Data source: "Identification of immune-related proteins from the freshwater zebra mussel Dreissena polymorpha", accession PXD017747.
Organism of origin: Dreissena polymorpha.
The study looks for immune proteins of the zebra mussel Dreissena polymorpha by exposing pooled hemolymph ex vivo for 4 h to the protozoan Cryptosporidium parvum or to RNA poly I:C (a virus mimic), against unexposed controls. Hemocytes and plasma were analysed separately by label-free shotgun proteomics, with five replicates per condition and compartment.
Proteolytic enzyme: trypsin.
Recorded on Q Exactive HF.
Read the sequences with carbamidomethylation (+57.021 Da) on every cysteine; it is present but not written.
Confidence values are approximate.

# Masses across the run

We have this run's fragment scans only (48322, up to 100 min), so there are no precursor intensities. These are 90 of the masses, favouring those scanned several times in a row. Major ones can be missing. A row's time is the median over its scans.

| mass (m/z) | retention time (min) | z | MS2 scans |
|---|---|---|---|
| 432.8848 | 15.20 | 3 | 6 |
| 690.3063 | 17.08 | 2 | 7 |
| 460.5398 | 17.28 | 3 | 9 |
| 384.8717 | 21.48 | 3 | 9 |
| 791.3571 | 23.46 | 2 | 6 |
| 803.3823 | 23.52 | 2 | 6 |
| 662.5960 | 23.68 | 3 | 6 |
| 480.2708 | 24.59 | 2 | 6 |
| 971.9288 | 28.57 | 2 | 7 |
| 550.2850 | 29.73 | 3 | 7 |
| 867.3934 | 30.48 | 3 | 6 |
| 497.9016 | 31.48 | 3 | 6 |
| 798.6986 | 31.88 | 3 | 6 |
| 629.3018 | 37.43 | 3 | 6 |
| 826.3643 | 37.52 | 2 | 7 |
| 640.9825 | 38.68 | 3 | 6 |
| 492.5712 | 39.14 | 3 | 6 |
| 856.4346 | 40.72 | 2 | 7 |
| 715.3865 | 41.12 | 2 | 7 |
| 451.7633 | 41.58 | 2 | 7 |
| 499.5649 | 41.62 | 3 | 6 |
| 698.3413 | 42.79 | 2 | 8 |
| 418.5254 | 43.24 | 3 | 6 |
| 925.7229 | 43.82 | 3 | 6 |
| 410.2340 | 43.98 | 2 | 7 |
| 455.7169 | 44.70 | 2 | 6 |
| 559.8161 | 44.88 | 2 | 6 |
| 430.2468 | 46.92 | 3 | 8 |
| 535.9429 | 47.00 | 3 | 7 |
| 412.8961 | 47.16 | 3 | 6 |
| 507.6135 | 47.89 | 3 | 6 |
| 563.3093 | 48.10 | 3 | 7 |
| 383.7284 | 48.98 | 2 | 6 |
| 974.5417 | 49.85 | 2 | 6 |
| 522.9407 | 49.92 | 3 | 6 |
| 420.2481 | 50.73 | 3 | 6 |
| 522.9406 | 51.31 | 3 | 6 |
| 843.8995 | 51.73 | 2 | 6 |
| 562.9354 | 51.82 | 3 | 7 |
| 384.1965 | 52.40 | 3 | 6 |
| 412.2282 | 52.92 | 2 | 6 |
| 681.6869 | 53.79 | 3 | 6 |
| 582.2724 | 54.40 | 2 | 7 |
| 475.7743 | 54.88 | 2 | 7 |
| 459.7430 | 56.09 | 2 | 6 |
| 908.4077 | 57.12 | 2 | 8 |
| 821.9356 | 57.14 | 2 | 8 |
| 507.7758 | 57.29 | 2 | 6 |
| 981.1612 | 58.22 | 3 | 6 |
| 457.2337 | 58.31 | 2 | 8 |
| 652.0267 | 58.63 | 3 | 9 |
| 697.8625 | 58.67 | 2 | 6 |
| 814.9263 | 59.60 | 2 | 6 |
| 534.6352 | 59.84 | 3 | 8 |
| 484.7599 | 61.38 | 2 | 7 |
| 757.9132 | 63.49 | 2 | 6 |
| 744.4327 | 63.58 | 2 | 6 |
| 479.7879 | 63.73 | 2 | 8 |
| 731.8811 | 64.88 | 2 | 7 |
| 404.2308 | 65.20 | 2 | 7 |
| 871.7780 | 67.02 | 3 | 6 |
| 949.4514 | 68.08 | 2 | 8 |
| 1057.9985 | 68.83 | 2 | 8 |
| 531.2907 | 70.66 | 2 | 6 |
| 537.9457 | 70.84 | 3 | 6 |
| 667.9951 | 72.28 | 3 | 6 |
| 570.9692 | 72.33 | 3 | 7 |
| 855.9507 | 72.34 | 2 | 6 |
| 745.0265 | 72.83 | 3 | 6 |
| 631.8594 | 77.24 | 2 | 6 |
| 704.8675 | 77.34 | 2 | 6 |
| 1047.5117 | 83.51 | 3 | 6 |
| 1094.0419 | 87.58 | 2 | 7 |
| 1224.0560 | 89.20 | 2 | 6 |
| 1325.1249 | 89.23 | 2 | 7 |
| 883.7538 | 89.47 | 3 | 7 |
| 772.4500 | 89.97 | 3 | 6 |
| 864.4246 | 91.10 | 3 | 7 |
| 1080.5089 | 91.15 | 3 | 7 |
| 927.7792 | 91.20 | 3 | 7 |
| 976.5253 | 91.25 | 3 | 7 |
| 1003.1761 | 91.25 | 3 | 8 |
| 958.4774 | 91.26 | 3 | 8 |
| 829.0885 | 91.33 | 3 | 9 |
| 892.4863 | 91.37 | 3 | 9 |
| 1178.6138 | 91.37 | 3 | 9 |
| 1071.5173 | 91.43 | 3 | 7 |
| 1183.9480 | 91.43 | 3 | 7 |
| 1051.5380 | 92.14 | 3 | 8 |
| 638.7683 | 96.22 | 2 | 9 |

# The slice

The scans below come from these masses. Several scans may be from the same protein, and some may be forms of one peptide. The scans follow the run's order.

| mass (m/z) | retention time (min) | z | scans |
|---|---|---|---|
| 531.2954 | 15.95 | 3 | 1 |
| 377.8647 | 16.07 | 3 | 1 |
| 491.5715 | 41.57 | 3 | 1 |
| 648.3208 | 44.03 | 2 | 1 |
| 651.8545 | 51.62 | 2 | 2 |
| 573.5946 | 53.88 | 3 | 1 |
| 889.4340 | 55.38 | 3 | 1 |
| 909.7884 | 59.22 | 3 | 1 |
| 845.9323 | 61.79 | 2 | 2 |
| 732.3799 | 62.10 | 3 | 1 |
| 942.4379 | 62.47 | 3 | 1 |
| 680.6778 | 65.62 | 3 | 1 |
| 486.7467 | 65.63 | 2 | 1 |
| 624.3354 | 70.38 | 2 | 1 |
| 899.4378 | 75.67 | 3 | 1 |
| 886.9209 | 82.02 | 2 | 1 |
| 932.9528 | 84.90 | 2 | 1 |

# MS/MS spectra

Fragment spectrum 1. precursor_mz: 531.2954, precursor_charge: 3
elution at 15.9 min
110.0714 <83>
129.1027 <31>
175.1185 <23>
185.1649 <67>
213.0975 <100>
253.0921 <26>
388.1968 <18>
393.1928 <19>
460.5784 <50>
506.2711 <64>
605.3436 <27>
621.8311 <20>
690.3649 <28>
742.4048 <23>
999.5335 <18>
Best match: LVHDKKEHVLMSR (99%)
From: Peptidase M20 dimerisation domain-containing protein (DPMN_000796, A0A9D4RS62)
Matched peaks:
110.0714 <83> immonium H
129.1027 <31> unassigned
175.1185 <23> y1
185.1649 <67> a2
213.0975 <100> unassigned
253.0921 <26> int(HD)
388.1968 <18> unassigned
393.1928 <19> y3
460.5784 <50> y11 3+
506.2711 <64> y4
605.3436 <27> y5
621.8311 <20> y10 2+
690.3649 <28> y11 2+
742.4048 <23> y6
999.5335 <18> y8

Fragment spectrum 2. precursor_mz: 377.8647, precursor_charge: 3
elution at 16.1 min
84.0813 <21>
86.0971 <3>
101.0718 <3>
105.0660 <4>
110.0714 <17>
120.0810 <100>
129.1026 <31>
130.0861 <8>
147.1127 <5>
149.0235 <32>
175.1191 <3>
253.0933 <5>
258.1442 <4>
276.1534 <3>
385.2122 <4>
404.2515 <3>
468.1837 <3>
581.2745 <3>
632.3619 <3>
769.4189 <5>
Best match: FSQHDIKEK (95%)
From: Calx-beta domain-containing protein (DPMN_106530, A0A9D4K552)
Matched peaks:
84.0813 <21> immonium K-NH3
86.0971 <3> immonium L/I
101.0718 <3> immonium Q
105.0660 <4> unassigned
110.0714 <17> immonium H
120.0810 <100> immonium F
129.1026 <31> y1-H2O
130.0861 <8> y1-NH3
147.1127 <5> y1
149.0235 <32> unassigned
175.1191 <3> unassigned
253.0933 <5> int(HD)
258.1442 <4> y2-H2O
276.1534 <3> y2
385.2122 <4> y6 2+
404.2515 <3> y3
468.1837 <3> int(SQHD)
581.2745 <3> unassigned
632.3619 <3> y5
769.4189 <5> y6

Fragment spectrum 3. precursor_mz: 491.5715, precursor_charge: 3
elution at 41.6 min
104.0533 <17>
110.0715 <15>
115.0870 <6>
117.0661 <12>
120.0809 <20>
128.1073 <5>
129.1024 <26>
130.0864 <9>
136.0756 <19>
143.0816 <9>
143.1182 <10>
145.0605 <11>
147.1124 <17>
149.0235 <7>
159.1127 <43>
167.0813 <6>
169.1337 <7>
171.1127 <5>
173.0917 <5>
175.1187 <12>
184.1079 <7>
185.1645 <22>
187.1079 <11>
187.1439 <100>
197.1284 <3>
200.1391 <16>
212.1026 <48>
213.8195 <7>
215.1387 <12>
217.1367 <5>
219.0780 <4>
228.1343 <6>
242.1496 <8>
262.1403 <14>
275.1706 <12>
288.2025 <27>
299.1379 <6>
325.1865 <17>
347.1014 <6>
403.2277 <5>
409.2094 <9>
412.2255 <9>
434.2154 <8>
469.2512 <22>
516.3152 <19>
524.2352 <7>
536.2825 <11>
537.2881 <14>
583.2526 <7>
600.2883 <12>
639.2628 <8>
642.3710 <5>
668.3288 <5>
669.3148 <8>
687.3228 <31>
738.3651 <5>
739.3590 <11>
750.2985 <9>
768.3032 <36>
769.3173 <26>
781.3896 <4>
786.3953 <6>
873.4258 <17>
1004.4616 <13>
Best match: GSPNIMSVSMGHGAK (99%)
From: Peptidase M20 dimerisation domain-containing protein (DPMN_000796, A0A9D4RS62)
Matched peaks:
104.0533 <17> immonium M
110.0715 <15> immonium H
115.0870 <6> unassigned
117.0661 <12> a2
120.0809 <20> unassigned
128.1073 <5> unassigned
129.1024 <26> y1-H2O
130.0864 <9> y1-NH3
136.0756 <19> unassigned
143.0816 <9> unassigned
143.1182 <10> unassigned
145.0605 <11> b2
147.1124 <17> y1
149.0235 <7> unassigned
159.1127 <43> unassigned
167.0813 <6> unassigned
169.1337 <7> unassigned
171.1127 <5> unassigned
173.0917 <5> unassigned
175.1187 <12> unassigned
184.1079 <7> unassigned
185.1645 <22> unassigned
187.1079 <11> unassigned
187.1439 <100> unassigned
197.1284 <3> unassigned
200.1391 <16> y2-H2O
212.1026 <48> unassigned
213.8195 <7> unassigned
215.1387 <12> unassigned
217.1367 <5> unassigned
219.0780 <4> unassigned
228.1343 <6> unassigned
242.1496 <8> unassigned
262.1403 <14> unassigned
275.1706 <12> y3
288.2025 <27> unassigned
299.1379 <6> int(SPN)
325.1865 <17> int(PNI)
347.1014 <6> unassigned
403.2277 <5> unassigned
409.2094 <9> unassigned
412.2255 <9> y4
434.2154 <8> unassigned
469.2512 <22> y5
516.3152 <19> unassigned
524.2352 <7> unassigned
536.2825 <11> unassigned
537.2881 <14> unassigned
583.2526 <7> b6-NH3
600.2883 <12> b6
639.2628 <8> unassigned
642.3710 <5> unassigned
668.3288 <5> unassigned
669.3148 <8> b7-H2O
687.3228 <31> b7
738.3651 <5> unassigned
739.3590 <11> unassigned
750.2985 <9> unassigned
768.3032 <36> unassigned
769.3173 <26> unassigned
781.3896 <4> unassigned
786.3953 <6> b8
873.4258 <17> b9
1004.4616 <13> b10

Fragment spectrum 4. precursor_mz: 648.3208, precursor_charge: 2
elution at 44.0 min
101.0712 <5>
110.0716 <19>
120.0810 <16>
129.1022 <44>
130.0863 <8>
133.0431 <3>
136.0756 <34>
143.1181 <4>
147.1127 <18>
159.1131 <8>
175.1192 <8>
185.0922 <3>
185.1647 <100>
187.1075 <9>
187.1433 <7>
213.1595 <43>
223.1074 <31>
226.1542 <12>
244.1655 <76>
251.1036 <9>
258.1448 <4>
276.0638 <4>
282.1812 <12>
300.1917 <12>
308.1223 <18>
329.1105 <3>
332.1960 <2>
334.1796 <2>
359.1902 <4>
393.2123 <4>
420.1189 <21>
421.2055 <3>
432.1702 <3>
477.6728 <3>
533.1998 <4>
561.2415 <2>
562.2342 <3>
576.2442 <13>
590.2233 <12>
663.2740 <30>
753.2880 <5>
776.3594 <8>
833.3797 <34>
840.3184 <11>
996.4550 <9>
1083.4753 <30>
Best match: LVSYGISGCDPK (99%)
From: Mitochondrial 3-ketoacyl-coa thiolase (DPMN_008950, A0A9D4N0A8)
Matched peaks:
101.0712 <5> unassigned
110.0716 <19> unassigned
120.0810 <16> unassigned
129.1022 <44> y1-H2O
130.0863 <8> y1-NH3
133.0431 <3> immonium C(cam)
136.0756 <34> immonium Y
143.1181 <4> unassigned
147.1127 <18> y1
159.1131 <8> int(VS-CO)
175.1192 <8> unassigned
185.0922 <3> unassigned
185.1647 <100> a2
187.1075 <9> int(VS)
187.1433 <7> unassigned
213.1595 <43> b2
223.1074 <31> int(SY-CO)
226.1542 <12> y2-H2O
244.1655 <76> y2
251.1036 <9> int(SY)
258.1448 <4> int(GIS)
276.0638 <4> int(CD)
282.1812 <12> b3-H2O
300.1917 <12> b3
308.1223 <18> int(SYG)
329.1105 <3> unassigned
332.1960 <2> unassigned
334.1796 <2> unassigned
359.1902 <4> y3
393.2123 <4> unassigned
420.1189 <21> int(SGCD)
421.2055 <3> int(SYGI)
432.1702 <3> unassigned
477.6728 <3> unassigned
533.1998 <4> unassigned
561.2415 <2> unassigned
562.2342 <3> unassigned
576.2442 <13> y5
590.2233 <12> unassigned
663.2740 <30> y6
753.2880 <5> unassigned
776.3594 <8> y7
833.3797 <34> y8
840.3184 <11> unassigned
996.4550 <9> unassigned
1083.4753 <30> y10

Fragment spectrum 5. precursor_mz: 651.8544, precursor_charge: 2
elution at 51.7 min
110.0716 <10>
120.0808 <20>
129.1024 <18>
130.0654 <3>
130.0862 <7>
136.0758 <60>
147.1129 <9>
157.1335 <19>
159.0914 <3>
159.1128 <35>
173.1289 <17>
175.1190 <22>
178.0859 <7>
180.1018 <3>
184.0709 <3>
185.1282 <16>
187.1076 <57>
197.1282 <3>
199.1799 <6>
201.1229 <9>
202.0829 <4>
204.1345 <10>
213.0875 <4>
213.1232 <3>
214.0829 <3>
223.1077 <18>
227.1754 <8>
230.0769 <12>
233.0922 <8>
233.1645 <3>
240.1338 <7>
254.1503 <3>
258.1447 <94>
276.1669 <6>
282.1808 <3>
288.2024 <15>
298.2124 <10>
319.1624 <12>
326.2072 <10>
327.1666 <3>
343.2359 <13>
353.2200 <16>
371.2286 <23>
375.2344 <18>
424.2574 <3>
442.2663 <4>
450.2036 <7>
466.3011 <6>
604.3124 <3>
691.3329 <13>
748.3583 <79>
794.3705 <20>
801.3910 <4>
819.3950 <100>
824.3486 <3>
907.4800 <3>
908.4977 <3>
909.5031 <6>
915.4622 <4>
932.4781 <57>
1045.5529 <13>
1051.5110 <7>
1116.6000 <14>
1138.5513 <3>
Best match: SVALLAGSNDVTR (99%)
From: Alpha-2-macroglobulin bait region domain-containing protein (DPMN_178341, A0A9D4EAQ3)
Matched peaks:
110.0716 <10> unassigned
120.0808 <20> unassigned
129.1024 <18> unassigned
130.0654 <3> unassigned
130.0862 <7> unassigned
136.0758 <60> unassigned
147.1129 <9> unassigned
157.1335 <19> int(AL-CO)
159.0914 <3> unassigned
159.1128 <35> a2
173.1289 <17> int(VT-CO)
175.1190 <22> y1
178.0859 <7> unassigned
180.1018 <3> unassigned
184.0709 <3> int(SN-H2O)
185.1282 <16> int(AL)
187.1076 <57> b2
197.1282 <3> unassigned
199.1799 <6> int(LL-CO)
201.1229 <9> int(VT)
202.0829 <4> int(SN)
204.1345 <10> unassigned
213.0875 <4> unassigned
213.1232 <3> unassigned
214.0829 <3> unassigned
223.1077 <18> unassigned
227.1754 <8> int(LL)
230.0769 <12> int(ND)
233.0922 <8> unassigned
233.1645 <3> unassigned
240.1338 <7> b3-H2O
254.1503 <3> unassigned
258.1447 <94> b3
276.1669 <6> y2
282.1808 <3> unassigned
288.2024 <15> unassigned
298.2124 <10> int(ALL)
319.1624 <12> unassigned
326.2072 <10> unassigned
327.1666 <3> unassigned
343.2359 <13> a4
353.2200 <16> b4-H2O
371.2286 <23> b4
375.2344 <18> y3
424.2574 <3> unassigned
442.2663 <4> unassigned
450.2036 <7> unassigned
466.3011 <6> b5-H2O
604.3124 <3> unassigned
691.3329 <13> y6
748.3583 <79> y7
794.3705 <20> unassigned
801.3910 <4> y8-H2O
819.3950 <100> y8
824.3486 <3> unassigned
907.4800 <3> unassigned
908.4977 <3> unassigned
909.5031 <6> unassigned
915.4622 <4> unassigned
932.4781 <57> y9
1045.5529 <13> unassigned
1051.5110 <7> unassigned
1116.6000 <14> y11
1138.5513 <3> unassigned

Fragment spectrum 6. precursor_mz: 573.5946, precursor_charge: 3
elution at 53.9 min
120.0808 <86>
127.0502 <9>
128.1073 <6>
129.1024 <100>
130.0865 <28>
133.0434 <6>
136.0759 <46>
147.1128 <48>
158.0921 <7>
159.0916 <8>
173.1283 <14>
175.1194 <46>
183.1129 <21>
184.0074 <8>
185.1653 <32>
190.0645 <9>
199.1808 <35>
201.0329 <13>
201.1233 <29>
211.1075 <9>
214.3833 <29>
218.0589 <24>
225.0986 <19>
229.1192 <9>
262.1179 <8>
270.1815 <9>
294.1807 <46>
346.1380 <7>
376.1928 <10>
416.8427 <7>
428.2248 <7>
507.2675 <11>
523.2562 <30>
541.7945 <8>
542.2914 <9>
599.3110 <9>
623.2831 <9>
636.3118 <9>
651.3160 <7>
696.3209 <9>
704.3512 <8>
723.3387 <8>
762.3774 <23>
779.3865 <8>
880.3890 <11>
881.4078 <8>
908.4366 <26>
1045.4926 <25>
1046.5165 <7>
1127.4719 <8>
Best match: GCEVDLHEENLEFK (90%)
From: Calx-beta domain-containing protein (DPMN_106530, A0A9D4K552)
Matched peaks:
120.0808 <86> immonium F
127.0502 <9> unassigned
128.1073 <6> unassigned
129.1024 <100> y1-H2O
130.0865 <28> y1-NH3
133.0434 <6> immonium C(cam)
136.0759 <46> unassigned
147.1128 <48> y1
158.0921 <7> unassigned
159.0916 <8> unassigned
173.1283 <14> unassigned
175.1194 <46> unassigned
183.1129 <21> unassigned
184.0074 <8> unassigned
185.1653 <32> unassigned
190.0645 <9> a2
199.1808 <35> unassigned
201.0329 <13> unassigned
201.1233 <29> unassigned
211.1075 <9> unassigned
214.3833 <29> unassigned
218.0589 <24> b2
225.0986 <19> unassigned
229.1192 <9> unassigned
262.1179 <8> unassigned
270.1815 <9> unassigned
294.1807 <46> y2
346.1380 <7> unassigned
376.1928 <10> unassigned
416.8427 <7> unassigned
428.2248 <7> unassigned
507.2675 <11> unassigned
523.2562 <30> y8 2+
541.7945 <8> unassigned
542.2914 <9> unassigned
599.3110 <9> unassigned
623.2831 <9> unassigned
636.3118 <9> unassigned
651.3160 <7> unassigned
696.3209 <9> unassigned
704.3512 <8> unassigned
723.3387 <8> unassigned
762.3774 <23> unassigned
779.3865 <8> y6
880.3890 <11> unassigned
881.4078 <8> unassigned
908.4366 <26> y7
1045.4926 <25> y8
1046.5165 <7> unassigned
1127.4719 <8> unassigned

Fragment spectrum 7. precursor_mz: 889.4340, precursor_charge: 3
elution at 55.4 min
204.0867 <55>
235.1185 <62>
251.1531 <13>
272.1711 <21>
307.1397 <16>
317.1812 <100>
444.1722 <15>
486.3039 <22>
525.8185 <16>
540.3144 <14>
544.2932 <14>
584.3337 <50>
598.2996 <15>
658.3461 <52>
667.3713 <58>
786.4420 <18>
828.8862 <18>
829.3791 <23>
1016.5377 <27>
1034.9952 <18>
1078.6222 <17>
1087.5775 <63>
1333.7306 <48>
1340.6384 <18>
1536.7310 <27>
Best match: YSPHLFANTVDNGYATEKGDLTPR (90%)
From: Adenosine deaminase (DPMN_046898, A0A9D4HYM2)
Matched peaks:
204.0867 <55> unassigned
235.1185 <62> unassigned
251.1531 <13> unassigned
272.1711 <21> y2
307.1397 <16> unassigned
317.1812 <100> unassigned
444.1722 <15> unassigned
486.3039 <22> y4
525.8185 <16> unassigned
540.3144 <14> unassigned
544.2932 <14> y10 2+
584.3337 <50> unassigned
598.2996 <15> b5
658.3461 <52> y6
667.3713 <58> unassigned
786.4420 <18> y7
828.8862 <18> unassigned
829.3791 <23> unassigned
1016.5377 <27> y9
1034.9952 <18> y19 2+
1078.6222 <17> unassigned
1087.5775 <63> y10
1333.7306 <48> unassigned
1340.6384 <18> unassigned
1536.7310 <27> y14

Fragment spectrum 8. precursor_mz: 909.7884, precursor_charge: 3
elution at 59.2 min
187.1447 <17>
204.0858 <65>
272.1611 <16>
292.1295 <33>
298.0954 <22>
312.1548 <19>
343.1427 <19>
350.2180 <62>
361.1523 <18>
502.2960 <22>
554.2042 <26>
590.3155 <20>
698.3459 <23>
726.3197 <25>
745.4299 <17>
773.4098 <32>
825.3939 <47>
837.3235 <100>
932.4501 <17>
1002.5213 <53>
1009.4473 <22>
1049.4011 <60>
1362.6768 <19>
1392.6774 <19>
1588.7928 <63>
Best match: IVHCESPWKPVDQFTQGDVNQLK isolated at M+2 (90%)
From: Calx-beta domain-containing protein (DPMN_106530, A0A9D4K552)
Matched peaks:
187.1447 <17> unassigned
204.0858 <65> unassigned
272.1611 <16> unassigned
292.1295 <33> unassigned
298.0954 <22> unassigned
312.1548 <19> int(PVD)
343.1427 <19> unassigned
350.2180 <62> b3
361.1523 <18> unassigned
502.2960 <22> y4
554.2042 <26> unassigned
590.3155 <20> unassigned
698.3459 <23> unassigned
726.3197 <25> b6
745.4299 <17> unassigned
773.4098 <32> y7
825.3939 <47> unassigned
837.3235 <100> unassigned
932.4501 <17> unassigned
1002.5213 <53> y9
1009.4473 <22> b8
1049.4011 <60> unassigned
1362.6768 <19> unassigned
1392.6774 <19> y12
1588.7928 <63> y14

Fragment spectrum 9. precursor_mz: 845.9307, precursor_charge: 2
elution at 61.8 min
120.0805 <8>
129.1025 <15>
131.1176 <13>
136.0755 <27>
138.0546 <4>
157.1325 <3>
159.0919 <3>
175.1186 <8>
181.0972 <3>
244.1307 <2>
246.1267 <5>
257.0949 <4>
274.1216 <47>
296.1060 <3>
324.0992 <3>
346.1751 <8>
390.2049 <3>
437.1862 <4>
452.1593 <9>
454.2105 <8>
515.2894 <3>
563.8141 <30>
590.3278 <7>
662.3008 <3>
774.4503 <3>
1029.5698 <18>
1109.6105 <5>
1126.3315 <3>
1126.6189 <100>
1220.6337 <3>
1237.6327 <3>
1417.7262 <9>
Best match: ICYQPPSAALSINTR (99%)
From: Calx-beta domain-containing protein (DPMN_106530, A0A9D4K552)
Matched peaks:
120.0805 <8> unassigned
129.1025 <15> unassigned
131.1176 <13> unassigned
136.0755 <27> immonium Y
138.0546 <4> unassigned
157.1325 <3> unassigned
159.0919 <3> unassigned
175.1186 <8> y1
181.0972 <3> unassigned
244.1307 <2> unassigned
246.1267 <5> a2
257.0949 <4> unassigned
274.1216 <47> b2
296.1060 <3> int(CY-CO)
324.0992 <3> int(CY)
346.1751 <8> unassigned
390.2049 <3> y3
437.1862 <4> b3
452.1593 <9> int(CYQ)
454.2105 <8> unassigned
515.2894 <3> y10 2+
563.8141 <30> y11 2+
590.3278 <7> y5
662.3008 <3> b5
774.4503 <3> y7
1029.5698 <18> y10
1109.6105 <5> y11-NH3
1126.3315 <3> unassigned
1126.6189 <100> y11
1220.6337 <3> unassigned
1237.6327 <3> unassigned
1417.7262 <9> y13

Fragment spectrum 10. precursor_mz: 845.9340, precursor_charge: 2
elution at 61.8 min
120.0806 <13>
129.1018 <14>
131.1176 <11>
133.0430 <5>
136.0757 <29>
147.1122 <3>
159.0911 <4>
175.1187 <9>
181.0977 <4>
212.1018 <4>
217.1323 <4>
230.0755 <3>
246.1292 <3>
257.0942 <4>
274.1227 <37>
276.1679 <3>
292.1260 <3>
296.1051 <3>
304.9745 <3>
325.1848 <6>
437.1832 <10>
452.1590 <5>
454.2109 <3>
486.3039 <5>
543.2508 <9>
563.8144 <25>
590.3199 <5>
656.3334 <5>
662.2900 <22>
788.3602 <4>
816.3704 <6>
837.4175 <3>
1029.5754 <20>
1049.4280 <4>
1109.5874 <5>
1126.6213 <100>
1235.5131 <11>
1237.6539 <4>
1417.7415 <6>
Same precursor as scan 9 and at about the same time. The peaks in common include that scan's b3, b5, y1, y5, y10, y11, y11 2+ and y13.
Best match: ICYQPPSAALSINTR (99%)
From: Calx-beta domain-containing protein (DPMN_106530, A0A9D4K552)
Matched peaks:
120.0806 <13> unassigned
129.1018 <14> unassigned
131.1176 <11> unassigned
133.0430 <5> immonium C(cam)
136.0757 <29> immonium Y
147.1122 <3> unassigned
159.0911 <4> unassigned
175.1187 <9> y1
181.0977 <4> unassigned
212.1018 <4> unassigned
217.1323 <4> unassigned
230.0755 <3> unassigned
246.1292 <3> a2
257.0942 <4> unassigned
274.1227 <37> b2
276.1679 <3> y2
292.1260 <3> unassigned
296.1051 <3> unassigned
304.9745 <3> unassigned
325.1848 <6> unassigned
437.1832 <10> b3
452.1590 <5> int(CYQ)
454.2109 <3> unassigned
486.3039 <5> unassigned
543.2508 <9> unassigned
563.8144 <25> y11 2+
590.3199 <5> y5
656.3334 <5> unassigned
662.2900 <22> b5
788.3602 <4> unassigned
816.3704 <6> unassigned
837.4175 <3> p-NH3 2+
1029.5754 <20> y10
1049.4280 <4> unassigned
1109.5874 <5> y11-NH3
1126.6213 <100> y11
1235.5131 <11> unassigned
1237.6539 <4> y12-NH3
1417.7415 <6> y13

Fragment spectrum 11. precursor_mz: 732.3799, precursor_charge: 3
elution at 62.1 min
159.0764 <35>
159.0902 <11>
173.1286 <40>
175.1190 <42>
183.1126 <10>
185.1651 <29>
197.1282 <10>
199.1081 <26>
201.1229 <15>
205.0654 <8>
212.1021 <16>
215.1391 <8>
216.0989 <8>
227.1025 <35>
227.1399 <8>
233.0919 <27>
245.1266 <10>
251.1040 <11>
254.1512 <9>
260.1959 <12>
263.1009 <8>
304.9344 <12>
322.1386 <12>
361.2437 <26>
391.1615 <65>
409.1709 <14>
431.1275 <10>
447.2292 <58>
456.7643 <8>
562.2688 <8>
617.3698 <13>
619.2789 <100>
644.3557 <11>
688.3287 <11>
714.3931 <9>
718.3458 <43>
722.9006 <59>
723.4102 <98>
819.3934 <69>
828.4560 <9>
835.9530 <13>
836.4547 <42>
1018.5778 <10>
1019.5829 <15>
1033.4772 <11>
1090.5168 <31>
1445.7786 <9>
Best match: IVKDFLIQM(+15.99)GDVTVGDGTGGR isolated at M+1 (90%)
From: Peptidyl-prolyl cis-trans isomerase (DPMN_112725, A0A9D4KH20)
Matched peaks:
159.0764 <35> unassigned
159.0902 <11> unassigned
173.1286 <40> unassigned
175.1190 <42> y1
183.1126 <10> unassigned
185.1651 <29> a2
197.1282 <10> unassigned
199.1081 <26> unassigned
201.1229 <15> unassigned
205.0654 <8> unassigned
212.1021 <16> unassigned
215.1391 <8> unassigned
216.0989 <8> int(GTG)
227.1025 <35> unassigned
227.1399 <8> unassigned
233.0919 <27> unassigned
245.1266 <10> unassigned
251.1040 <11> unassigned
254.1512 <9> unassigned
260.1959 <12> unassigned
263.1009 <8> unassigned
304.9344 <12> unassigned
322.1386 <12> unassigned
361.2437 <26> unassigned
391.1615 <65> unassigned
409.1709 <14> unassigned
431.1275 <10> unassigned
447.2292 <58> y5
456.7643 <8> unassigned
562.2688 <8> unassigned
617.3698 <13> unassigned
619.2789 <100> y7
644.3557 <11> unassigned
688.3287 <11> unassigned
714.3931 <9> unassigned
718.3458 <43> y8
722.9006 <59> unassigned
723.4102 <98> unassigned
819.3934 <69> y9
828.4560 <9> unassigned
835.9530 <13> unassigned
836.4547 <42> unassigned
1018.5778 <10> unassigned
1019.5829 <15> unassigned
1033.4772 <11> y11
1090.5168 <31> y12
1445.7786 <9> unassigned

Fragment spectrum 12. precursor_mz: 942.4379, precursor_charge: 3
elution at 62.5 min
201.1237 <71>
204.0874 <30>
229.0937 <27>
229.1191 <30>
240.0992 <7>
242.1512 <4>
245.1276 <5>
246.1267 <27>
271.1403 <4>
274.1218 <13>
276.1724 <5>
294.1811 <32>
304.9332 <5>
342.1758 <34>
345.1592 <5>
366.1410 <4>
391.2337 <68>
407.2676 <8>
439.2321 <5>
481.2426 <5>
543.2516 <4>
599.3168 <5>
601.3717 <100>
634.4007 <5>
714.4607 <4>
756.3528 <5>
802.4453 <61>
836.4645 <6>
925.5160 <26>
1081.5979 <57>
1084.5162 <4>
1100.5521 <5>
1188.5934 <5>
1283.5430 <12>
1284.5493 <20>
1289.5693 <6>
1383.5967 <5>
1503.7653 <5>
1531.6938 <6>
Best match: DLEQGNVVYHHDNSDTYSDNIIFK isolated at M+2 (90%)
From: Calx-beta domain-containing protein (DPMN_106530, A0A9D4K552)
Matched peaks:
201.1237 <71> a2
204.0874 <30> unassigned
229.0937 <27> unassigned
229.1191 <30> b2
240.0992 <7> unassigned
242.1512 <4> unassigned
245.1276 <5> unassigned
246.1267 <27> unassigned
271.1403 <4> int(GNV)
274.1218 <13> unassigned
276.1724 <5> y2-H2O
294.1811 <32> y2
304.9332 <5> unassigned
342.1758 <34> unassigned
345.1592 <5> unassigned
366.1410 <4> unassigned
391.2337 <68> unassigned
407.2676 <8> y3
439.2321 <5> unassigned
481.2426 <5> unassigned
543.2516 <4> b5
599.3168 <5> unassigned
601.3717 <100> unassigned
634.4007 <5> y5
714.4607 <4> unassigned
756.3528 <5> b7
802.4453 <61> unassigned
836.4645 <6> y7
925.5160 <26> unassigned
1081.5979 <57> unassigned
1084.5162 <4> unassigned
1100.5521 <5> y9
1188.5934 <5> unassigned
1283.5430 <12> unassigned
1284.5493 <20> unassigned
1289.5693 <6> y22-NH3 2+
1383.5967 <5> unassigned
1503.7653 <5> unassigned
1531.6938 <6> y13

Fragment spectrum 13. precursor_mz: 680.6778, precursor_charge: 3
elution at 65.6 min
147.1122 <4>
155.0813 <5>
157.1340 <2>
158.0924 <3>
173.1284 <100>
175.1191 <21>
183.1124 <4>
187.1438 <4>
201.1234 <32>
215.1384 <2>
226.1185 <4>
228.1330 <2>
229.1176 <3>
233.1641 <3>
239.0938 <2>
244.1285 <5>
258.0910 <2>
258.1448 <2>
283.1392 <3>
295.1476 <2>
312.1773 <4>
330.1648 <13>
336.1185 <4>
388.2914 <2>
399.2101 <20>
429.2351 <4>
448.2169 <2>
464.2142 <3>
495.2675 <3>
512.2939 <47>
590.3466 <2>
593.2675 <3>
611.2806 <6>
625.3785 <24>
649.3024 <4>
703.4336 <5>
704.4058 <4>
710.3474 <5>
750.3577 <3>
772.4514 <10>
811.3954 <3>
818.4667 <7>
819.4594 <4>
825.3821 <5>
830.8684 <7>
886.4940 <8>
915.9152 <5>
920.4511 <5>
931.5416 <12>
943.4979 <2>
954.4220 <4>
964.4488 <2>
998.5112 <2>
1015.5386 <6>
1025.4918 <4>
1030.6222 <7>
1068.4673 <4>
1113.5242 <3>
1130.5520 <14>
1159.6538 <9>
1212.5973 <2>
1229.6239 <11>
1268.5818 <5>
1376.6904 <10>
Best match: SIYGDKFVDENFILSHR (99%)
From: Peptidyl-prolyl cis-trans isomerase (DPMN_112725, A0A9D4KH20)
Matched peaks:
147.1122 <4> unassigned
155.0813 <5> unassigned
157.1340 <2> unassigned
158.0924 <3> y1-NH3
173.1284 <100> a2
175.1191 <21> y1
183.1124 <4> b2-H2O
187.1438 <4> unassigned
201.1234 <32> b2
215.1384 <2> unassigned
226.1185 <4> unassigned
228.1330 <2> unassigned
229.1176 <3> unassigned
233.1641 <3> unassigned
239.0938 <2> unassigned
244.1285 <5> int(DK)
258.0910 <2> unassigned
258.1448 <2> unassigned
283.1392 <3> unassigned
295.1476 <2> y2-NH3
312.1773 <4> y2
330.1648 <13> unassigned
336.1185 <4> int(YGD)
388.2914 <2> unassigned
399.2101 <20> y3
429.2351 <4> unassigned
448.2169 <2> int(GDKF)
464.2142 <3> int(YGDK)
495.2675 <3> y4-NH3
512.2939 <47> y4
590.3466 <2> unassigned
593.2675 <3> unassigned
611.2806 <6> unassigned
625.3785 <24> y5
649.3024 <4> unassigned
703.4336 <5> unassigned
704.4058 <4> unassigned
710.3474 <5> unassigned
750.3577 <3> unassigned
772.4514 <10> y6
811.3954 <3> b7
818.4667 <7> unassigned
819.4594 <4> unassigned
825.3821 <5> unassigned
830.8684 <7> unassigned
886.4940 <8> y7
915.9152 <5> unassigned
920.4511 <5> y15 2+
931.5416 <12> unassigned
943.4979 <2> unassigned
954.4220 <4> unassigned
964.4488 <2> unassigned
998.5112 <2> y8-NH3
1015.5386 <6> y8
1025.4918 <4> b9
1030.6222 <7> unassigned
1068.4673 <4> unassigned
1113.5242 <3> y9-NH3
1130.5520 <14> y9
1159.6538 <9> unassigned
1212.5973 <2> y10-NH3
1229.6239 <11> y10
1268.5818 <5> b11
1376.6904 <10> y11

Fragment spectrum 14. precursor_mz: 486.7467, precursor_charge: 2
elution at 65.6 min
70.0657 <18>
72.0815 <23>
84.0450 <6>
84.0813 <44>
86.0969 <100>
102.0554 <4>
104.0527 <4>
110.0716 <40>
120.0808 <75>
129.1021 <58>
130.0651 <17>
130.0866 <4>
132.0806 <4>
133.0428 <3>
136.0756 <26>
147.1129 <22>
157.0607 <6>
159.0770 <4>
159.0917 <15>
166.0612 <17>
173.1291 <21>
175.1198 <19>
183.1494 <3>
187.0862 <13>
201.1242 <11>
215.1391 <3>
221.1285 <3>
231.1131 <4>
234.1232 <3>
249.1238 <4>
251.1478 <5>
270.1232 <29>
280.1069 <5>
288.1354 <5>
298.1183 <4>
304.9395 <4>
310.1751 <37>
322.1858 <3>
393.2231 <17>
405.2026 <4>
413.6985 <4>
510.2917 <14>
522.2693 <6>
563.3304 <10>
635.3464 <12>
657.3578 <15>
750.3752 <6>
Best match: unknown

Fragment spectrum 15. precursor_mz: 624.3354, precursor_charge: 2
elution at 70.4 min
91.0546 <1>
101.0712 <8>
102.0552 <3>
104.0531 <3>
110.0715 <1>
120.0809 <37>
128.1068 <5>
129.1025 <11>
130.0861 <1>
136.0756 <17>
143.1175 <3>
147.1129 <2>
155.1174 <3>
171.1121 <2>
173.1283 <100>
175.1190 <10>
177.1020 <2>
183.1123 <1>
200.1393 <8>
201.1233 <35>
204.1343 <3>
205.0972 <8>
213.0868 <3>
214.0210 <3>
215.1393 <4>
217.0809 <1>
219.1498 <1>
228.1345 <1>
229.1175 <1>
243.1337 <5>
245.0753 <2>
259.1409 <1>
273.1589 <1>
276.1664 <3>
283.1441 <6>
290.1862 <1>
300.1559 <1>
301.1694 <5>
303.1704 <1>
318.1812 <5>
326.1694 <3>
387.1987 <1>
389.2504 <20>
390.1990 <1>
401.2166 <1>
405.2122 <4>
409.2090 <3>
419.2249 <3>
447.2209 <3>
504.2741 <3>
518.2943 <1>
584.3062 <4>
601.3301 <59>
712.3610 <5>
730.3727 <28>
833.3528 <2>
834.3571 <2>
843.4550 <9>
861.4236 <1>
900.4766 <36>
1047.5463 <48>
Best match: TVFGIEPDLTR (99%)
From: Peptidase M20 dimerisation domain-containing protein (DPMN_000796, A0A9D4RS62)
Matched peaks:
91.0546 <1> unassigned
101.0712 <8> unassigned
102.0552 <3> immonium E
104.0531 <3> unassigned
110.0715 <1> unassigned
120.0809 <37> immonium F
128.1068 <5> unassigned
129.1025 <11> unassigned
130.0861 <1> unassigned
136.0756 <17> unassigned
143.1175 <3> int(GI-CO)
147.1129 <2> unassigned
155.1174 <3> unassigned
171.1121 <2> int(GI)
173.1283 <100> a2
175.1190 <10> y1
177.1020 <2> int(FG-CO)
183.1123 <1> b2-H2O
200.1393 <8> unassigned
201.1233 <35> b2
204.1343 <3> unassigned
205.0972 <8> int(FG)
213.0868 <3> int(PD)
214.0210 <3> unassigned
215.1393 <4> int(LT)
217.0809 <1> unassigned
219.1498 <1> unassigned
228.1345 <1> unassigned
229.1175 <1> int(DL)
243.1337 <5> int(IE)
245.0753 <2> unassigned
259.1409 <1> y2-NH3
273.1589 <1> unassigned
276.1664 <3> y2
283.1441 <6> unassigned
290.1862 <1> unassigned
300.1559 <1> int(GIE)
301.1694 <5> y5 2+
303.1704 <1> unassigned
318.1812 <5> int(FGI)
326.1694 <3> int(PDL)
387.1987 <1> b4-H2O
389.2504 <20> y3
390.1990 <1> unassigned
401.2166 <1> unassigned
405.2122 <4> b4
409.2090 <3> unassigned
419.2249 <3> unassigned
447.2209 <3> int(FGIE)
504.2741 <3> y4
518.2943 <1> b5
584.3062 <4> y5-NH3
601.3301 <59> y5
712.3610 <5> y6-H2O
730.3727 <28> y6
833.3528 <2> unassigned
834.3571 <2> unassigned
843.4550 <9> y7
861.4236 <1> unassigned
900.4766 <36> y8
1047.5463 <48> y9

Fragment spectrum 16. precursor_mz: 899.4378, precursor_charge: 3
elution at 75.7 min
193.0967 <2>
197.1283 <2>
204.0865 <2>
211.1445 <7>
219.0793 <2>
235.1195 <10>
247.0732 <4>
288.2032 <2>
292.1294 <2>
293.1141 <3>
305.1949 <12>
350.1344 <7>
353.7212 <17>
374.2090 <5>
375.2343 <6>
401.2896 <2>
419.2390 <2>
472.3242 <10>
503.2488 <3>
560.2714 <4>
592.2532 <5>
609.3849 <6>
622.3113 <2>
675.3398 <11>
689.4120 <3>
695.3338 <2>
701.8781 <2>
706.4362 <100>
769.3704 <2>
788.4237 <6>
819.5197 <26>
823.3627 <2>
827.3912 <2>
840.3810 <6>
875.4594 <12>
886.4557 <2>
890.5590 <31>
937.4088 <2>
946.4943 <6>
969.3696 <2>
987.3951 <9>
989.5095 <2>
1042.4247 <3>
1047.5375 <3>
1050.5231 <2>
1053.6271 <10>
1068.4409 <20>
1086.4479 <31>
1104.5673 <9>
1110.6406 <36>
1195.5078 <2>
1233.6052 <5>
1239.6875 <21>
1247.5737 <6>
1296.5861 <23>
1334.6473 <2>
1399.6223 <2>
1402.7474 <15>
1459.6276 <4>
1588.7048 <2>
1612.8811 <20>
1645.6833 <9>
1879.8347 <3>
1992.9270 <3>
Best match: GYLGHTSAVTMEITEGTASLGQDLSR isolated at M+2 (90%)
From: Calx-beta domain-containing protein (DPMN_106530, A0A9D4K552)
Matched peaks:
193.0967 <2> a2
197.1283 <2> unassigned
204.0865 <2> unassigned
211.1445 <7> unassigned
219.0793 <2> unassigned
235.1195 <10> unassigned
247.0732 <4> unassigned
288.2032 <2> unassigned
292.1294 <2> unassigned
293.1141 <3> unassigned
305.1949 <12> unassigned
350.1344 <7> unassigned
353.7212 <17> unassigned
374.2090 <5> unassigned
375.2343 <6> y3
401.2896 <2> unassigned
419.2390 <2> unassigned
472.3242 <10> unassigned
503.2488 <3> unassigned
560.2714 <4> unassigned
592.2532 <5> unassigned
609.3849 <6> unassigned
622.3113 <2> unassigned
675.3398 <11> y6
689.4120 <3> unassigned
695.3338 <2> unassigned
701.8781 <2> unassigned
706.4362 <100> unassigned
769.3704 <2> b8-H2O
788.4237 <6> y7
819.5197 <26> unassigned
823.3627 <2> unassigned
827.3912 <2> unassigned
840.3810 <6> unassigned
875.4594 <12> y8
886.4557 <2> unassigned
890.5590 <31> unassigned
937.4088 <2> unassigned
946.4943 <6> y9
969.3696 <2> unassigned
987.3951 <9> unassigned
989.5095 <2> unassigned
1042.4247 <3> unassigned
1047.5375 <3> y10
1050.5231 <2> unassigned
1053.6271 <10> unassigned
1068.4409 <20> unassigned
1086.4479 <31> unassigned
1104.5673 <9> y11
1110.6406 <36> unassigned
1195.5078 <2> unassigned
1233.6052 <5> y12
1239.6875 <21> unassigned
1247.5737 <6> b12
1296.5861 <23> unassigned
1334.6473 <2> y13
1399.6223 <2> unassigned
1402.7474 <15> unassigned
1459.6276 <4> unassigned
1588.7048 <2> unassigned
1612.8811 <20> unassigned
1645.6833 <9> unassigned
1879.8347 <3> unassigned
1992.9270 <3> unassigned

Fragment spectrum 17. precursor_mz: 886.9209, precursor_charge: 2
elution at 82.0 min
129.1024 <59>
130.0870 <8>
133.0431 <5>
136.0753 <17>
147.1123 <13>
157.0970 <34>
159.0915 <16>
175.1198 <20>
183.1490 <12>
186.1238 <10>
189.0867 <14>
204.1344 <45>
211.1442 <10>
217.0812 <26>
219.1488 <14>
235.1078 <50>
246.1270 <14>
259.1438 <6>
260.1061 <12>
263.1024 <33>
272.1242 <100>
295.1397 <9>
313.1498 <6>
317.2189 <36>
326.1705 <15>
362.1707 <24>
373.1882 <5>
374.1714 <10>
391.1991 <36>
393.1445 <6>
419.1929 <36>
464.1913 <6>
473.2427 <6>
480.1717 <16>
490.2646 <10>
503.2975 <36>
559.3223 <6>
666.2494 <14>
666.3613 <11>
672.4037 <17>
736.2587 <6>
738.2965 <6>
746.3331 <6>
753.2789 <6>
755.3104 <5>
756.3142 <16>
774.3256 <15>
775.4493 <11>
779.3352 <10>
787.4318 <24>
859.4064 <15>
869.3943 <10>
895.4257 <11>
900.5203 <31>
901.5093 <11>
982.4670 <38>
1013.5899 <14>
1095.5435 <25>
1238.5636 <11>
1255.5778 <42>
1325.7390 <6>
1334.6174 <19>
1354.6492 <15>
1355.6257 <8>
Best match: GVDFVCISDNYWLGK (99%)
From: Peptidase M20 dimerisation domain-containing protein (DPMN_000796, A0A9D4RS62)
Matched peaks:
129.1024 <59> a2
130.0870 <8> y1-NH3
133.0431 <5> immonium C(cam)
136.0753 <17> immonium Y
147.1123 <13> y1
157.0970 <34> b2
159.0915 <16> immonium W
175.1198 <20> unassigned
183.1490 <12> unassigned
186.1238 <10> y2-H2O
189.0867 <14> unassigned
204.1344 <45> y2
211.1442 <10> unassigned
217.0812 <26> unassigned
219.1488 <14> unassigned
235.1078 <50> int(DF-CO)
246.1270 <14> unassigned
259.1438 <6> unassigned
260.1061 <12> int(VC)
263.1024 <33> int(DF)
272.1242 <100> b3
295.1397 <9> unassigned
313.1498 <6> unassigned
317.2189 <36> y3
326.1705 <15> unassigned
362.1707 <24> int(VDF)
373.1882 <5> int(VCI)
374.1714 <10> unassigned
391.1991 <36> a4
393.1445 <6> unassigned
419.1929 <36> b4
464.1913 <6> int(NYW)
473.2427 <6> unassigned
480.1717 <16> int(SDNY)
490.2646 <10> unassigned
503.2975 <36> y4
559.3223 <6> unassigned
666.2494 <14> unassigned
666.3613 <11> y5
672.4037 <17> unassigned
736.2587 <6> unassigned
738.2965 <6> unassigned
746.3331 <6> unassigned
753.2789 <6> unassigned
755.3104 <5> unassigned
756.3142 <16> unassigned
774.3256 <15> unassigned
775.4493 <11> unassigned
779.3352 <10> unassigned
787.4318 <24> unassigned
859.4064 <15> unassigned
869.3943 <10> unassigned
895.4257 <11> y7
900.5203 <31> unassigned
901.5093 <11> unassigned
982.4670 <38> y8
1013.5899 <14> unassigned
1095.5435 <25> y9
1238.5636 <11> unassigned
1255.5778 <42> y10
1325.7390 <6> unassigned
1334.6174 <19> unassigned
1354.6492 <15> y11
1355.6257 <8> unassigned

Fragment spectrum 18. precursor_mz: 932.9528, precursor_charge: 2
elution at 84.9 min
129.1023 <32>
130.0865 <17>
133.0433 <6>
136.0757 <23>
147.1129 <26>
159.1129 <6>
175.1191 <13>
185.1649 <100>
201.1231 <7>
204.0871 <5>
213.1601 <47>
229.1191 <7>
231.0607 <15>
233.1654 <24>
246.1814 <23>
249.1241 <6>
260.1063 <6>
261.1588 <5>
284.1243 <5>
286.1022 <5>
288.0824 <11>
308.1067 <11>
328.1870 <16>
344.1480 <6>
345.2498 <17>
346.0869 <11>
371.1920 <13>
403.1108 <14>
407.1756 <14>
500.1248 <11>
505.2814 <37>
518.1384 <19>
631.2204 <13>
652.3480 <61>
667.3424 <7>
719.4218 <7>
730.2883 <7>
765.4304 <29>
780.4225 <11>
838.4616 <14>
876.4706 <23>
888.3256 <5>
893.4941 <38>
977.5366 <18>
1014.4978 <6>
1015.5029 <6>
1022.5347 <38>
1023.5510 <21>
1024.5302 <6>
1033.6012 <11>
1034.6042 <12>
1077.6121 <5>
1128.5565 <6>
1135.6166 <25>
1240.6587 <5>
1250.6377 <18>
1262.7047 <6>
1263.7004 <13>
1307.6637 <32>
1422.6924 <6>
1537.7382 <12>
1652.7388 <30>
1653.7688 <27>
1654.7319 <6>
Best match: VLDDDGDLEQIFCVVK (99%)
From: Calx-beta domain-containing protein (DPMN_106530, A0A9D4K552)
Matched peaks:
129.1023 <32> y1-H2O
130.0865 <17> y1-NH3
133.0433 <6> immonium C(cam)
136.0757 <23> unassigned
147.1129 <26> y1
159.1129 <6> unassigned
175.1191 <13> unassigned
185.1649 <100> a2
201.1231 <7> int(LD-CO)
204.0871 <5> unassigned
213.1601 <47> b2
229.1191 <7> int(LD)
231.0607 <15> int(DD)
233.1654 <24> int(IF-CO)
246.1814 <23> y2
249.1241 <6> unassigned
260.1063 <6> int(CV)
261.1588 <5> int(IF)
284.1243 <5> unassigned
286.1022 <5> unassigned
288.0824 <11> int(DDG)
308.1067 <11> int(FC)
328.1870 <16> b3
344.1480 <6> int(LDD)
345.2498 <17> y3
346.0869 <11> int(DDD)
371.1920 <13> int(LEQ)
403.1108 <14> int(DDDG)
407.1756 <14> int(FCV)
500.1248 <11> unassigned
505.2814 <37> y4
518.1384 <19> unassigned
631.2204 <13> unassigned
652.3480 <61> y5
667.3424 <7> unassigned
719.4218 <7> unassigned
730.2883 <7> b7
765.4304 <29> y6
780.4225 <11> unassigned
838.4616 <14> unassigned
876.4706 <23> y7-NH3
888.3256 <5> unassigned
893.4941 <38> y7
977.5366 <18> unassigned
1014.4978 <6> unassigned
1015.5029 <6> unassigned
1022.5347 <38> y8
1023.5510 <21> unassigned
1024.5302 <6> unassigned
1033.6012 <11> unassigned
1034.6042 <12> unassigned
1077.6121 <5> unassigned
1128.5565 <6> unassigned
1135.6166 <25> y9
1240.6587 <5> unassigned
1250.6377 <18> y10
1262.7047 <6> unassigned
1263.7004 <13> unassigned
1307.6637 <32> y11
1422.6924 <6> y12
1537.7382 <12> unassigned
1652.7388 <30> y14
1653.7688 <27> unassigned
1654.7319 <6> unassigned

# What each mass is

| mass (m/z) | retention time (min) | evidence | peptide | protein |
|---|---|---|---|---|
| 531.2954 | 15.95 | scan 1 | LVHDKKEHVLMSR | Peptidase M20 dimerisation domain-containing protein (A0A9D4RS62) |
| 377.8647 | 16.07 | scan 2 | FSQHDIKEK | Calx-beta domain-containing protein (A0A9D4K552) |
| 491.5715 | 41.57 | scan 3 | GSPNIMSVSMGHGAK | Peptidase M20 dimerisation domain-containing protein (A0A9D4RS62) |
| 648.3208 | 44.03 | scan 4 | LVSYGISGCDPK | Mitochondrial 3-ketoacyl-coa thiolase (A0A9D4N0A8) |
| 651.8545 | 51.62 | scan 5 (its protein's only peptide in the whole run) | SVALLAGSNDVTR | Alpha-2-macroglobulin bait region domain-containing protein (A0A9D4EAQ3) (rests on one peptide) |
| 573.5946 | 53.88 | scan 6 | GCEVDLHEENLEFK | Calx-beta domain-containing protein (A0A9D4K552) |
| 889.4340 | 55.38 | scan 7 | YSPHLFANTVDNGYATEKGDLTPR | Adenosine deaminase (A0A9D4HYM2) |
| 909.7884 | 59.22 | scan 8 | IVHCESPWKPVDQFTQGDVNQLK isolated at M+2 | Calx-beta domain-containing protein (A0A9D4K552) |
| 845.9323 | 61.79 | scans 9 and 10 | ICYQPPSAALSINTR | Calx-beta domain-containing protein (A0A9D4K552) |
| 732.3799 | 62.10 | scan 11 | IVKDFLIQM(+15.99)GDVTVGDGTGGR isolated at M+1 | Peptidyl-prolyl cis-trans isomerase (A0A9D4KH20) |
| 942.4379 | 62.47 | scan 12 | DLEQGNVVYHHDNSDTYSDNIIFK isolated at M+2 | Calx-beta domain-containing protein (A0A9D4K552) |
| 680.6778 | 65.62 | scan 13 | SIYGDKFVDENFILSHR | Peptidyl-prolyl cis-trans isomerase (A0A9D4KH20) |
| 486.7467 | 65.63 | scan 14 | not assigned | - |
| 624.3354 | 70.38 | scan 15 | TVFGIEPDLTR | Peptidase M20 dimerisation domain-containing protein (A0A9D4RS62) |
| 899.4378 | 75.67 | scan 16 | GYLGHTSAVTMEITEGTASLGQDLSR isolated at M+2 | Calx-beta domain-containing protein (A0A9D4K552) |
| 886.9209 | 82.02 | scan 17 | GVDFVCISDNYWLGK | Peptidase M20 dimerisation domain-containing protein (A0A9D4RS62) |
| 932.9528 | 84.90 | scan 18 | VLDDDGDLEQIFCVVK | Calx-beta domain-containing protein (A0A9D4K552) |

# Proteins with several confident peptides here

- Scans 1, 3, 15 and 17: 4 peptides of Peptidase M20 dimerisation domain-containing protein (DPMN_000796, A0A9D4RS62). These scans cover residues 184-198, 293-305, 366-380 and 400-410 of its 458 residues.
- Scans 2, 6, 8, 9, 10, 12, 16 and 18: 7 peptides of Calx-beta domain-containing protein (DPMN_106530, A0A9D4K552). These scans cover residues 444-467, 683-720, 895-910, 1244-1257, 1391-1399 and 1592-1617 of its 1802 residues.
- Scans 11 and 13: 2 peptides of Peptidyl-prolyl cis-trans isomerase (DPMN_112725, A0A9D4KH20). These scans cover residues 87-124 of its 219 residues.